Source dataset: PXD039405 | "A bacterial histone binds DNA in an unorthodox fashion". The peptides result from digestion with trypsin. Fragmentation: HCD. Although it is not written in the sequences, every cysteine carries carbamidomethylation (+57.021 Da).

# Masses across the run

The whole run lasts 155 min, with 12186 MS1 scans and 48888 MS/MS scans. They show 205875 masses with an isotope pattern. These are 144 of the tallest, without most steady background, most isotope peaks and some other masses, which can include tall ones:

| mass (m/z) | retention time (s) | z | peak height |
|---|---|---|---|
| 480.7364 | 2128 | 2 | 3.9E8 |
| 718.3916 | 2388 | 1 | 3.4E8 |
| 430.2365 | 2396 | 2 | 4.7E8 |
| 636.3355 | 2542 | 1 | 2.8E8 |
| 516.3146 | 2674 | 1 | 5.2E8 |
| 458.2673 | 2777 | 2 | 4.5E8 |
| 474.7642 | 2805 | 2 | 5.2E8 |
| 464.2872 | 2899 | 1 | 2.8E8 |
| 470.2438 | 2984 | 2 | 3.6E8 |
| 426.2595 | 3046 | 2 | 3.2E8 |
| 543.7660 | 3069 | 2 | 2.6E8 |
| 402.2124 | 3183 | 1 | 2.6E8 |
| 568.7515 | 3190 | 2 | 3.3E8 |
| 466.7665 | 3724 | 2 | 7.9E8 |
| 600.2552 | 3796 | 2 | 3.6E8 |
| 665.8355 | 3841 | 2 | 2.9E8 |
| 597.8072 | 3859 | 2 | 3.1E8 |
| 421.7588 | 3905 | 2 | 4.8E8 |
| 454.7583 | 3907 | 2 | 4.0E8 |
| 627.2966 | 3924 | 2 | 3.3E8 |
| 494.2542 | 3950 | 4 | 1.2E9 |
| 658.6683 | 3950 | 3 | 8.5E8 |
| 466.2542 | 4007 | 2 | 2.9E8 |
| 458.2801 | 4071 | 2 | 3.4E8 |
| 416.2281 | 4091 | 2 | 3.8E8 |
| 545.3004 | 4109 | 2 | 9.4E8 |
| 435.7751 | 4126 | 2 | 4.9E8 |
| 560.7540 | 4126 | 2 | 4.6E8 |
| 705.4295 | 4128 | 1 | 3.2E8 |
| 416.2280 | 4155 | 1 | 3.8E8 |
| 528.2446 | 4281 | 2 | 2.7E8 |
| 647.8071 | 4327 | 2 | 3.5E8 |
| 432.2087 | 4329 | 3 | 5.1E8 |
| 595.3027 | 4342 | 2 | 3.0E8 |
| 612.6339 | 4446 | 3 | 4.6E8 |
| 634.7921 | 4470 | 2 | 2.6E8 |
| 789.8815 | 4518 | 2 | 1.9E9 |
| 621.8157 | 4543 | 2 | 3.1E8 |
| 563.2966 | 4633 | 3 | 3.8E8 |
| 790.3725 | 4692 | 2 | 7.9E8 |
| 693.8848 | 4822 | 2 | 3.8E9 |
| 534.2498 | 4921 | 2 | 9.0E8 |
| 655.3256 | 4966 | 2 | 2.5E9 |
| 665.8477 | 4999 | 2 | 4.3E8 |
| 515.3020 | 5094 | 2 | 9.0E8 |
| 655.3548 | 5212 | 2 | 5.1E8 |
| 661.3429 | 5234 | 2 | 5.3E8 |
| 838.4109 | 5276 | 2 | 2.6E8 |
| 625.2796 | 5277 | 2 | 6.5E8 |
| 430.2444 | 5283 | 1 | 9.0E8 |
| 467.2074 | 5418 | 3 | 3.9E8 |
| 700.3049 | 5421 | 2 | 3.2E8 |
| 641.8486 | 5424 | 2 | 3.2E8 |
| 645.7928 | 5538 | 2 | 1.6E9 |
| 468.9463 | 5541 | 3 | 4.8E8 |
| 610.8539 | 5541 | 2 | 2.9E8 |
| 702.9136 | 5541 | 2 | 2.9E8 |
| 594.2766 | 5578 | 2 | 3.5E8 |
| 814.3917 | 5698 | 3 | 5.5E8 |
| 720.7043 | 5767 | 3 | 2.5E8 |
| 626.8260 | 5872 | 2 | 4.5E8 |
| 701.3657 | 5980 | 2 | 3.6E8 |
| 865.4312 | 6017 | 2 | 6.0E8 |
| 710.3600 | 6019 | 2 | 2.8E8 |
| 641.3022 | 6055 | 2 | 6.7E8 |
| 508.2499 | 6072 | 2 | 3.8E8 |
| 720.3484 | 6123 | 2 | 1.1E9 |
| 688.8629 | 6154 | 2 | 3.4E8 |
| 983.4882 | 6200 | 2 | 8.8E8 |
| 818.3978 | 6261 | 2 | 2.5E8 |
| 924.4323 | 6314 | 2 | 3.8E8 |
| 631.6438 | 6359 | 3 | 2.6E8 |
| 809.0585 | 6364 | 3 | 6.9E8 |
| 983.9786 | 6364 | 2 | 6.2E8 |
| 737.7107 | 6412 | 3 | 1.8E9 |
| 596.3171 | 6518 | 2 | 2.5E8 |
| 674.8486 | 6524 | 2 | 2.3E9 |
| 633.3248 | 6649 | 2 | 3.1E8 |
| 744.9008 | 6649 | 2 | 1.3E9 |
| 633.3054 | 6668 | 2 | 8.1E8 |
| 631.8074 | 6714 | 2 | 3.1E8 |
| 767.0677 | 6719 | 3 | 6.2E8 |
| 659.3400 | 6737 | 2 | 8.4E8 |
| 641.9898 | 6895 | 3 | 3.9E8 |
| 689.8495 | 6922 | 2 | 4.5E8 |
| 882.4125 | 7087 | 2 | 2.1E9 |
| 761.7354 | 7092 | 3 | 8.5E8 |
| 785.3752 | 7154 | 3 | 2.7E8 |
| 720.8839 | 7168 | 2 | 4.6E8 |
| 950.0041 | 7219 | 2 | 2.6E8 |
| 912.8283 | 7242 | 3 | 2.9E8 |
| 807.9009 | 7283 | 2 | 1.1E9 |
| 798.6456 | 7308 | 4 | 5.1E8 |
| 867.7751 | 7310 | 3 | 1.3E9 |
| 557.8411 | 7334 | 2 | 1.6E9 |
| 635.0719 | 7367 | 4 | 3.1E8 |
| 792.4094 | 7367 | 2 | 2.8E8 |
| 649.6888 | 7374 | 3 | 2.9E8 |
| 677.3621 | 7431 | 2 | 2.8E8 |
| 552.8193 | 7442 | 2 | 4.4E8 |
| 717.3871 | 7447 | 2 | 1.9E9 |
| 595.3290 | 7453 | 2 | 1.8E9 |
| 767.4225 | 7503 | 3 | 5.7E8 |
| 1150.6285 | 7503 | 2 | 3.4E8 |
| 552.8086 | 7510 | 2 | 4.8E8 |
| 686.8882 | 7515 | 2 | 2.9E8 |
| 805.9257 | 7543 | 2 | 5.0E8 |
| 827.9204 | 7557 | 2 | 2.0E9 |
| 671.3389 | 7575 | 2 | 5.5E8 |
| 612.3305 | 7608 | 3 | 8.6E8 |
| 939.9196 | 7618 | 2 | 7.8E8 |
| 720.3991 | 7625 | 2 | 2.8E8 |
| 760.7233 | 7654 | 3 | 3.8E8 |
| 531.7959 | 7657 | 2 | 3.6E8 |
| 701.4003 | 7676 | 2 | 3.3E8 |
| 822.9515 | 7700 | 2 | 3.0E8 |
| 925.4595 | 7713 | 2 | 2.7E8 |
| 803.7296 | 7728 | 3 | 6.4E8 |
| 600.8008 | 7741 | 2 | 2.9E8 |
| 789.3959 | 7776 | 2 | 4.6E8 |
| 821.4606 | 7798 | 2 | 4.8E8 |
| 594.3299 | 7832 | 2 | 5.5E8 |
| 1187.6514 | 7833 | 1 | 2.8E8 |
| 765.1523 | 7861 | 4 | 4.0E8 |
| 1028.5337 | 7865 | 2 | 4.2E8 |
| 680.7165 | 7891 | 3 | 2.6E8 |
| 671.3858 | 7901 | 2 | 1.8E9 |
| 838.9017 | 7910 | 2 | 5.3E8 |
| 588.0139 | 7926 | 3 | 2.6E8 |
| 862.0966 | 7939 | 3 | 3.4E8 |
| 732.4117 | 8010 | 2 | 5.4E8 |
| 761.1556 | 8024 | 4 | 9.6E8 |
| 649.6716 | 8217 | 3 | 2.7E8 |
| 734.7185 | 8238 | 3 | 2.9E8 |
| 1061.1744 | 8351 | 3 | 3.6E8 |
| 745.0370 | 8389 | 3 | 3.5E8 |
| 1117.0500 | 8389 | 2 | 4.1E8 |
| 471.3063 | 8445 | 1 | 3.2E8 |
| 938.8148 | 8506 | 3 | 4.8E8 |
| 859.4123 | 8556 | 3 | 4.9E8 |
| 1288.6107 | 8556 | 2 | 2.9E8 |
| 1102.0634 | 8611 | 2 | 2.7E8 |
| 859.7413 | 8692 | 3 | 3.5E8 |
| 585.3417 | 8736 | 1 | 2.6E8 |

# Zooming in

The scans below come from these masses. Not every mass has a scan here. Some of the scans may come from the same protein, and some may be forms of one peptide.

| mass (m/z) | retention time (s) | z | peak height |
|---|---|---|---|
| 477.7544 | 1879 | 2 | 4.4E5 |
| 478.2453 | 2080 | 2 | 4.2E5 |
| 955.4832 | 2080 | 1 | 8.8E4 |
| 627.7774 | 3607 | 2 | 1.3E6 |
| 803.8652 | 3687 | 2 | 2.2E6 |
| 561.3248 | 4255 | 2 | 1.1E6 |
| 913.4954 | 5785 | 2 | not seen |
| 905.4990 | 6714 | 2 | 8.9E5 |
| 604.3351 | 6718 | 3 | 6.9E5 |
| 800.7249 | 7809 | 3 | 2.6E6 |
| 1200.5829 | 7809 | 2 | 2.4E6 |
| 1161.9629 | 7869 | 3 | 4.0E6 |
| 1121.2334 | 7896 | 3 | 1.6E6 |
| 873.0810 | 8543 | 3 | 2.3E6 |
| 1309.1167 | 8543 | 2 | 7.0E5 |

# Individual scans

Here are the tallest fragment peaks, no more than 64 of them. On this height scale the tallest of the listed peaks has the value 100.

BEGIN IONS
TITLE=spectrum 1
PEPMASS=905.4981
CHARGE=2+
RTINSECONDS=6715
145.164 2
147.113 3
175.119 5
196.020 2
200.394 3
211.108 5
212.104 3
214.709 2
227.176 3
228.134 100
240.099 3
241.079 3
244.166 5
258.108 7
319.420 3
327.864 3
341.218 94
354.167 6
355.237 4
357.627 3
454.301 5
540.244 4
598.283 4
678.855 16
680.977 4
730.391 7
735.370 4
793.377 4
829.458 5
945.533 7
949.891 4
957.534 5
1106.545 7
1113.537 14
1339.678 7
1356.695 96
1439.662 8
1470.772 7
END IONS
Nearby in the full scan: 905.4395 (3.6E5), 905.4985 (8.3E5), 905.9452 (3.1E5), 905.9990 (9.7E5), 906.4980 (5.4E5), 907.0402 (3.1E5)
What each peak is:
- y1, 147.113
- y2, 244.166
- y6, 730.391
- y7, 829.458
- y13, 1356.695
- y13^2, 678.855
- b2, 228.134
- b3, 341.218
- b4, 454.301
- b2-NH3, 211.108
- int. LI, 227.176
- int. QLI, 355.237
Peptide call: VQLIPSSQGAVQMNLPK (0.99)

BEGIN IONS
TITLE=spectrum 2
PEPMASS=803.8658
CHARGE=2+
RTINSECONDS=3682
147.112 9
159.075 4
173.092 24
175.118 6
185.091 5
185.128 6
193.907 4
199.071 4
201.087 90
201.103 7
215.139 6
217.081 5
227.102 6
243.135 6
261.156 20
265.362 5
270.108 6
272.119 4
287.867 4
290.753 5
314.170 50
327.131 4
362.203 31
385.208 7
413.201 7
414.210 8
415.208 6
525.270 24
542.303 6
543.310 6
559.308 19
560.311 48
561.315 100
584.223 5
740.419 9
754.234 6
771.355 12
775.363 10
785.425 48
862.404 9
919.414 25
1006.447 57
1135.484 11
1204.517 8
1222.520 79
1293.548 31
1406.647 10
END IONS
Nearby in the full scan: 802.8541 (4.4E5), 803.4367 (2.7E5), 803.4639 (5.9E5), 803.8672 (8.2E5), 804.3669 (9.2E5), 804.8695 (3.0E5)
What each peak is:
- y1, 147.112
- y2, 261.156
- y3, 362.203
- y4, 525.270
- y6, 775.363
- y7, 862.404
- y9, 1006.447
- y10, 1135.484
- y11, 1222.520
- y12, 1293.548
- y13, 1406.647
- b2, 201.087
- b3, 314.170
- b4, 385.208
- y11-H2O, 1204.517
- a2, 173.092
- int. AS, 159.075
- int. LA, 185.128
- int. SE-H2O, 199.071
- int. EL-CO, 215.139
- int. SE, 217.081
- int. EL, 243.135
- int. YY, 327.131
Peptide call: AELASESGSSYYTNK (0.99)

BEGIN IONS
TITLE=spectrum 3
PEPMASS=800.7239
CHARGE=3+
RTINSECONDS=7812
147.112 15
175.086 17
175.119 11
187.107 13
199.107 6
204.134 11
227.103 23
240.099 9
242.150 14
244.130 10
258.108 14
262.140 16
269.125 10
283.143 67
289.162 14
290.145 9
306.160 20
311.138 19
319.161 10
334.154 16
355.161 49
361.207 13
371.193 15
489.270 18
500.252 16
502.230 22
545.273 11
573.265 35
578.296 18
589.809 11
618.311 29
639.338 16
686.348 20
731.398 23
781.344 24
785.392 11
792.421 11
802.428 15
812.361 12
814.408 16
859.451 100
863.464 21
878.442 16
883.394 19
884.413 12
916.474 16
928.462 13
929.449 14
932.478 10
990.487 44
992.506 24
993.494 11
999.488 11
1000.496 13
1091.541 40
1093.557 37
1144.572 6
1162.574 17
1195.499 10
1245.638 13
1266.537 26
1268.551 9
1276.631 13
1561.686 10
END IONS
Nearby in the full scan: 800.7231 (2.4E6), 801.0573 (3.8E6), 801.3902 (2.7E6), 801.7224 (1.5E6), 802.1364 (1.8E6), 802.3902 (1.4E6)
What each peak is:
- y1, 147.112
- y2, 262.140
- y3, 361.207
- y4, 489.270
- y5, 618.311
- y6, 731.398
- y7, 802.428
- y8, 859.451
- y9, 990.487
- y10, 1091.541
- y11, 1162.574
- y12, 1276.631
- y17^2, 932.478
- b2, 311.138
- b6, 812.361
- b7, 883.394
- y2-H2O, 244.130
- y7-NH3, 785.392
- y11-H2O, 1144.572
- a2, 283.143
- int. PE-CO, 199.107
- int. PE, 227.103
- int. EQ-H2O, 240.099
- int. LQ, 242.150
- int. EQ, 258.108
- int. PEQ, 355.161
- int. IEQ, 371.193
- int. PEQF, 502.230
- int. PEQFA, 573.265
- int. PEQFAL, 686.348
Peptide call: FYPEQFALQNATMGAIEQVDK (0.99)

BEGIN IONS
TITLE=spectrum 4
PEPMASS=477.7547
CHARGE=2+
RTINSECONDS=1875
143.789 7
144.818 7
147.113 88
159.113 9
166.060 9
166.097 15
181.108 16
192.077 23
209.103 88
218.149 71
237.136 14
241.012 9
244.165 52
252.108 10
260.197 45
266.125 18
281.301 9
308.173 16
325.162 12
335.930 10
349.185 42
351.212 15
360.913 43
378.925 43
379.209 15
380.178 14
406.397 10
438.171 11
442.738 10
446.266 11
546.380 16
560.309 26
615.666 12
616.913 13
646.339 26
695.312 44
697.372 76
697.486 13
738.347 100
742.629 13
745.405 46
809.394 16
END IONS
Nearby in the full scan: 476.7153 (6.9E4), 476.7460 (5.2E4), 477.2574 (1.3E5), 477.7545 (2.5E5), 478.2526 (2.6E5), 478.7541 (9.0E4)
What each peak is:
- y1, 147.113
- y2, 260.197
- y4, 446.266
- y5, 560.309
- y6, 697.372
- y6^2, 349.185
- b7, 695.312
- int. HNGE, 438.171
Peptide call: ASVHNGELK (0.80); else something else (0.20)

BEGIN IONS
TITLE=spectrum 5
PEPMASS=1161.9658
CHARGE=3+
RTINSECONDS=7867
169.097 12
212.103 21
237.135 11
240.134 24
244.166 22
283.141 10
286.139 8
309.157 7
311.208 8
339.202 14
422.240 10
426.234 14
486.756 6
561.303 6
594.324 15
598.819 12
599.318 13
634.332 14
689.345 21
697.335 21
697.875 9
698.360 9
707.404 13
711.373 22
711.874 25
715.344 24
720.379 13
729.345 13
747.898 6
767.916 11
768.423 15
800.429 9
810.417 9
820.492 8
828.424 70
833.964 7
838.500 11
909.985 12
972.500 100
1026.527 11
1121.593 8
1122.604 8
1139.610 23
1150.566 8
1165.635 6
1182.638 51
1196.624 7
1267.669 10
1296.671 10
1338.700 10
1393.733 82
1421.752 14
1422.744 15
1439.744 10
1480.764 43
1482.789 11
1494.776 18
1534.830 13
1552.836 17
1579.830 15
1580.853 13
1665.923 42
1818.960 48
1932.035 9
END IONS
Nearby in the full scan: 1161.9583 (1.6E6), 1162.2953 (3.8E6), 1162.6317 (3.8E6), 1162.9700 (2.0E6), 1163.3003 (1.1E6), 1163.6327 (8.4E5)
What each peak is:
- y2, 244.166
- y7, 689.345
- y10, 972.500
- y10^2, 486.756
- y12, 1182.638
- y13, 1296.671
- y14, 1393.733
- y15, 1480.764
- y16, 1579.830
- y19, 1818.960
- y19^2, 909.985
- y20, 1932.035
- b2, 237.135
- b6, 715.344
- b7, 828.424
- b9, 1026.527
- b10, 1139.610
- b11, 1196.624
- b11^2, 598.819
- b12, 1267.669
- b12^2, 634.332
- b13, 1338.700
- b14, 1439.744
- b14^2, 720.379
- b15, 1552.836
- b16, 1665.923
- b6-H2O, 697.335
- b7-H2O, 810.417
- b10-H2O, 1121.593
- b10-H2O^2, 561.303
- b14-H2O, 1421.752
- b14-H2O^2, 711.373
- b15-H2O, 1534.830
- b15-H2O^2, 767.916
- a7, 800.429
- int. PA, 169.097
- int. PN, 212.103
- int. PAA, 240.134
- int. PNP, 309.157
- int. PAAV, 339.202
- int. PNPL, 422.240
- int. PAAVS, 426.234
- b11^2 13C, 599.318
- b14-H2O^2 13C, 711.874
- b15-H2O^2 13C, 768.423
- b10-H2O 13C, 1122.604
- b14-H2O 13C, 1422.744
Peptide call: VHYDSILPTIGAATILPAAVSPNPLPSVGGTTEPK (0.99)

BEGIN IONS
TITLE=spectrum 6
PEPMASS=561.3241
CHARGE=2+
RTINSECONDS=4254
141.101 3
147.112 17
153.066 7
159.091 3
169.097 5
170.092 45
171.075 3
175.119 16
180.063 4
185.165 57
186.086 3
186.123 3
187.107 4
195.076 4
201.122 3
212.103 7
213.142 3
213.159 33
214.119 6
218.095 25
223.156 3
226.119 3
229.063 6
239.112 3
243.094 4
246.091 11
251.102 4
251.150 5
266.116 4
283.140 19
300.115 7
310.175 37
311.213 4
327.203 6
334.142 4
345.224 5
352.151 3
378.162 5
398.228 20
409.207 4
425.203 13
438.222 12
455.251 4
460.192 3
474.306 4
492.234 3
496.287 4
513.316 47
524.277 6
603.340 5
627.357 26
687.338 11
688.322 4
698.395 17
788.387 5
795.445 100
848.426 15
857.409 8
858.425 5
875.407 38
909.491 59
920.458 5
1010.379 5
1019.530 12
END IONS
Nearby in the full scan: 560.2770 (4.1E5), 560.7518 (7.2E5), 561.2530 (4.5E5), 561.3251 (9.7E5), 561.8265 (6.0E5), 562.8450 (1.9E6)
What each peak is:
- y1, 175.119
- y3, 345.224
- y5, 513.316
- y6, 627.357
- y7, 698.395
- y8, 795.445
- y8^2, 398.228
- y9, 909.491
- y9^2, 455.251
- b2, 213.159
- b3, 327.203
- y5-NH3, 496.287
- b3-NH3, 310.175
- a2, 185.165
- int. PA-CO, 141.101
- int. PA, 169.097
- int. AN, 186.086
- int. VN-CO, 186.123
- int. NP, 212.103
- int. VN, 214.119
- int. PAG, 226.119
- int. NPA, 283.140
Peptide call: IVNPANPAGLR (0.99)

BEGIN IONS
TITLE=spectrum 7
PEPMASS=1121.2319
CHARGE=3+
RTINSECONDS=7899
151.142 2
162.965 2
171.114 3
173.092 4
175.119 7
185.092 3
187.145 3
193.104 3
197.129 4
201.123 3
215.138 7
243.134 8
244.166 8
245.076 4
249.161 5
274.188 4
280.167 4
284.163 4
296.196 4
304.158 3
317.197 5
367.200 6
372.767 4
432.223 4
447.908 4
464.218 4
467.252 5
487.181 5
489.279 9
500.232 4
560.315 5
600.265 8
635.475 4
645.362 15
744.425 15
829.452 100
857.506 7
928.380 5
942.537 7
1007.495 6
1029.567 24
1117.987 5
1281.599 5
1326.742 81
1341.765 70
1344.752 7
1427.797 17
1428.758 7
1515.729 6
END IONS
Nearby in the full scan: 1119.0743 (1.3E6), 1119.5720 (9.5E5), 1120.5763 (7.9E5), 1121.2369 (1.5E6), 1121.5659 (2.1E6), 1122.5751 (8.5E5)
What each peak is:
- y1, 175.119
- y4, 489.279
- y5, 560.315
- y8, 829.452
- y9, 942.537
- y10, 1029.567
- y13, 1326.742
- y14, 1427.797
- b2, 245.076
- b5, 487.181
- b6, 600.265
- y28-H2O^2, 1428.758
- int. AT, 173.092
- int. PS, 185.092
- int. IT-CO, 187.145
- int. IT-H2O, 197.129
- int. IS, 201.123
- int. IT, 215.138
Peptide call: DEAGNISSSNQITVTLDSTTPSLSIPATASLNR via the M+1 peak (0.90)

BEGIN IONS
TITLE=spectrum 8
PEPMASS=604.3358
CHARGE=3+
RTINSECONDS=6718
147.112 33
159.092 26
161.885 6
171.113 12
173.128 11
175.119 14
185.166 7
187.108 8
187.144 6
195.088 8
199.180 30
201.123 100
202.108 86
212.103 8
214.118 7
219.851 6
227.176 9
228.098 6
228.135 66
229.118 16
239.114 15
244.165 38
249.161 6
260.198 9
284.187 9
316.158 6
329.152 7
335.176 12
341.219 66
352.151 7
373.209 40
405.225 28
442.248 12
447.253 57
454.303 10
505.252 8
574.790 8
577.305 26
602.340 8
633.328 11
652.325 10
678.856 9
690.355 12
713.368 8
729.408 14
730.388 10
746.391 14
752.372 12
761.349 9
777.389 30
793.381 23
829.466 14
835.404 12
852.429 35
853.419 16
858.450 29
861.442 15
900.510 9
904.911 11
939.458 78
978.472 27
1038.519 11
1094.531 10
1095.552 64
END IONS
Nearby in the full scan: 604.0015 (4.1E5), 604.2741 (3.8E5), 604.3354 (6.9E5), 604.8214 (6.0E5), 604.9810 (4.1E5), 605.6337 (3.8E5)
What each peak is:
- y1, 147.112
- y2, 244.165
- y5, 602.340
- y6, 730.388
- y7, 829.466
- y8, 900.510
- y13^2, 678.856
- b2, 228.135
- b3, 341.219
- b4, 454.303
- y6-NH3, 713.368
Peptide call: VQLIPSSQGAVQMNLPK via the M+1 peak (0.99)

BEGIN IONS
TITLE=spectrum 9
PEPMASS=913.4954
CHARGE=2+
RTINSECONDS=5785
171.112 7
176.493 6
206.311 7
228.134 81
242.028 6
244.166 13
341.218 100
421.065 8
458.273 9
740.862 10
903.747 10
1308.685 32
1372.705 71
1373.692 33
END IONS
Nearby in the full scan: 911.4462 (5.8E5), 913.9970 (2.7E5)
Compared with scan 1, the neutral mass is about 15.99 Da heavier. Shared peaks include scan 1's b2, b3 and y2. Shifted by that mass: that scan's y13 to 1372.705.
What each peak is:
- y2, 244.166
- y13, 1372.705
- b2, 228.134
- b3, 341.218
- y13-CH4SO, 1308.685
- int. AV, 171.112
Peptide call: VQLIPSSQGAVQM(+15.99)NLPK (0.90)

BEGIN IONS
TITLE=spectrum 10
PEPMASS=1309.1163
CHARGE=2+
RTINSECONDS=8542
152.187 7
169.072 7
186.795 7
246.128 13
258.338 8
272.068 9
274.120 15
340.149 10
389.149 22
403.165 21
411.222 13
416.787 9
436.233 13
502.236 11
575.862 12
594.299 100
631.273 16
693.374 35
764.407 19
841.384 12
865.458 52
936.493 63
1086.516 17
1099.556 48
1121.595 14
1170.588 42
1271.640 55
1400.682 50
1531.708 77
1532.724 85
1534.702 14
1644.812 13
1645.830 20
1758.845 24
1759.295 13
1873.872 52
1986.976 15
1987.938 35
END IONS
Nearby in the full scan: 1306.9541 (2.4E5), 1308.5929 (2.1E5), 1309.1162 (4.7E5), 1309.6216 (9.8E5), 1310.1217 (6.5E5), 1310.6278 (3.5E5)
What each peak is:
- y3, 436.233
- y5, 594.299
- y6, 693.374
- y7, 764.407
- y8, 865.458
- y9, 936.493
- y10, 1099.556
- y11, 1170.588
- y12, 1271.640
- y13, 1400.682
- y14, 1531.708
- y15, 1644.812
- y16, 1758.845
- y17, 1873.872
- y18, 1986.976
- b3, 389.149
- b4, 502.236
- b5, 631.273
- b9, 1086.516
- b7-H2O, 841.384
- int. CL-CO, 246.128
- int. CL, 274.120
- int. ECL, 403.165
- y14 13C, 1532.724
Peptide call: VECLELDNLMETAYATAVSANFR (0.99)

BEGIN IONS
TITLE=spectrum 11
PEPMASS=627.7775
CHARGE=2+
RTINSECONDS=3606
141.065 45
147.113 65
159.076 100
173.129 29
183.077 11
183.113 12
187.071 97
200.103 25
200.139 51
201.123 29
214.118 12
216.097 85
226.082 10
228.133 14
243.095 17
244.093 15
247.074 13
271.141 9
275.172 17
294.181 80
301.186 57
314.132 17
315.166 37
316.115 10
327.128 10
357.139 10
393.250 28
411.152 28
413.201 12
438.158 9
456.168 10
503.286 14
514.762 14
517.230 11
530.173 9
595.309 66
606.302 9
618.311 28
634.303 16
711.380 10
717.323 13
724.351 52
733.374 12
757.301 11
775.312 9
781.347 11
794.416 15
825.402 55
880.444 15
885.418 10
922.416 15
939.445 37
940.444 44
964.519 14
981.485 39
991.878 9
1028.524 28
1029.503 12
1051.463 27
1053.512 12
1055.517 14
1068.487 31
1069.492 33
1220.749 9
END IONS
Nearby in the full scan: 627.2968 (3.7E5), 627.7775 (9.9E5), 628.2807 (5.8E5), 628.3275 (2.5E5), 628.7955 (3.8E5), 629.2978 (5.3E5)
What each peak is:
- y1, 147.113
- y2, 294.181
- y3, 393.250
- y5, 595.309
- y6, 724.351
- y7, 825.402
- y7^2, 413.201
- y8, 939.445
- y9, 1068.487
- b2, 187.071
- b3, 316.115
- y8-NH3, 922.416
- y9-NH3, 1051.463
- a2, 159.076
- int. NT, 216.097
- int. EN-H2O, 226.082
- int. EN, 244.093
- y8 13C, 940.444
- y9 13C, 1069.492
Peptide call: GEENTESDVFK (0.99)

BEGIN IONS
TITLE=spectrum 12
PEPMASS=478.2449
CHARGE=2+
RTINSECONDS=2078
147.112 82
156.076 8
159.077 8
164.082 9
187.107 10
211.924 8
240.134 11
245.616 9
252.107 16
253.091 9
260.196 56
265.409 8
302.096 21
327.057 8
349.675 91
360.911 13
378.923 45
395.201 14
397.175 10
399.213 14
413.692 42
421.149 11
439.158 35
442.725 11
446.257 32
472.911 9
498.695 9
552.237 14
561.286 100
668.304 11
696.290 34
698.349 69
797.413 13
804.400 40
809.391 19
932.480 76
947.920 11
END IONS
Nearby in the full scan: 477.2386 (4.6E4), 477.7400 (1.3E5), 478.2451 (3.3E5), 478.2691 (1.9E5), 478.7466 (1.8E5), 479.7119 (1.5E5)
What each peak is:
- y1, 147.112
- y2, 260.196
- y4, 446.257
- y5, 561.286
- y6, 698.349
- y6^2, 349.675
- y7, 797.413
- y7^2, 399.213
- y8^2, 442.725
- b2, 159.077
- b4, 395.201
- b7, 696.290
- b3-H2O, 240.134
- int. SV, 187.107
- int. HN(+0.98), 253.091
- int. N(+0.98)GE, 302.096
- int. HN(+0.98)GE, 439.158
Peptide call: ASVHN(+0.98)GELK (0.99)

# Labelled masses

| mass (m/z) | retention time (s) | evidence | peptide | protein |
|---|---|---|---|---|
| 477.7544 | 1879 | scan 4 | ASVHNGELK (uncertain) | Putative hemagglutinin/hemolysin-related protein (Q6MQ00), if the peptide is right |
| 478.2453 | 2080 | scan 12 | ASVHN(+0.98)GELK | Putative hemagglutinin/hemolysin-related protein (Q6MQ00) |
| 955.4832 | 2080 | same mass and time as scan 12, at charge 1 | ASVHN(+0.98)GELK | Putative hemagglutinin/hemolysin-related protein (Q6MQ00) |
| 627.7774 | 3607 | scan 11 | GEENTESDVFK | Putative hemagglutinin/hemolysin-related protein (Q6MQ00) |
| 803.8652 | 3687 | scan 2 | AELASESGSSYYTNK | Putative hemagglutinin/hemolysin-related protein (Q6MQ00) |
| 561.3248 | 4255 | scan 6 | IVNPANPAGLR | Putative hemagglutinin/hemolysin-related protein (Q6MQ00) |
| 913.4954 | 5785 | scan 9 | VQLIPSSQGAVQM(+15.99)NLPK | Putative hemagglutinin/hemolysin-related protein (Q6MQ00) |
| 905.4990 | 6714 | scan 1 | VQLIPSSQGAVQMNLPK | Putative hemagglutinin/hemolysin-related protein (Q6MQ00) |
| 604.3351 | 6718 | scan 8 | VQLIPSSQGAVQMNLPK via the M+1 peak | Putative hemagglutinin/hemolysin-related protein (Q6MQ00) |
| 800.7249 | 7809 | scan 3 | FYPEQFALQNATMGAIEQVDK | Putative hemagglutinin/hemolysin-related protein (Q6MQ00) |
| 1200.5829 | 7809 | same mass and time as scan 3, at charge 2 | FYPEQFALQNATMGAIEQVDK | Putative hemagglutinin/hemolysin-related protein (Q6MQ00) |
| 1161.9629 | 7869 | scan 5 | VHYDSILPTIGAATILPAAVSPNPLPSVGGTTEPK | Putative hemagglutinin/hemolysin-related protein (Q6MQ00) |
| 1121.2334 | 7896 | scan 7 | DEAGNISSSNQITVTLDSTTPSLSIPATASLNR via the M+1 peak | Putative hemagglutinin/hemolysin-related protein (Q6MQ00) |
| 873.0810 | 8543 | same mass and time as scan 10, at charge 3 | VECLELDNLMETAYATAVSANFR | sdhA |
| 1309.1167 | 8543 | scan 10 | VECLELDNLMETAYATAVSANFR | sdhA |

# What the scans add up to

- Scans 1, 2, 3, 5, 6, 7, 8, 9, 11 and 12: 8 peptides of Putative hemagglutinin/hemolysin-related protein (Bd0688, Q6MQ00). These scans cover residues 27-50, 66-86, 91-107, 115-160, 312-344 and 855-865 of its 1067 residues. Scan 4 may belong here too.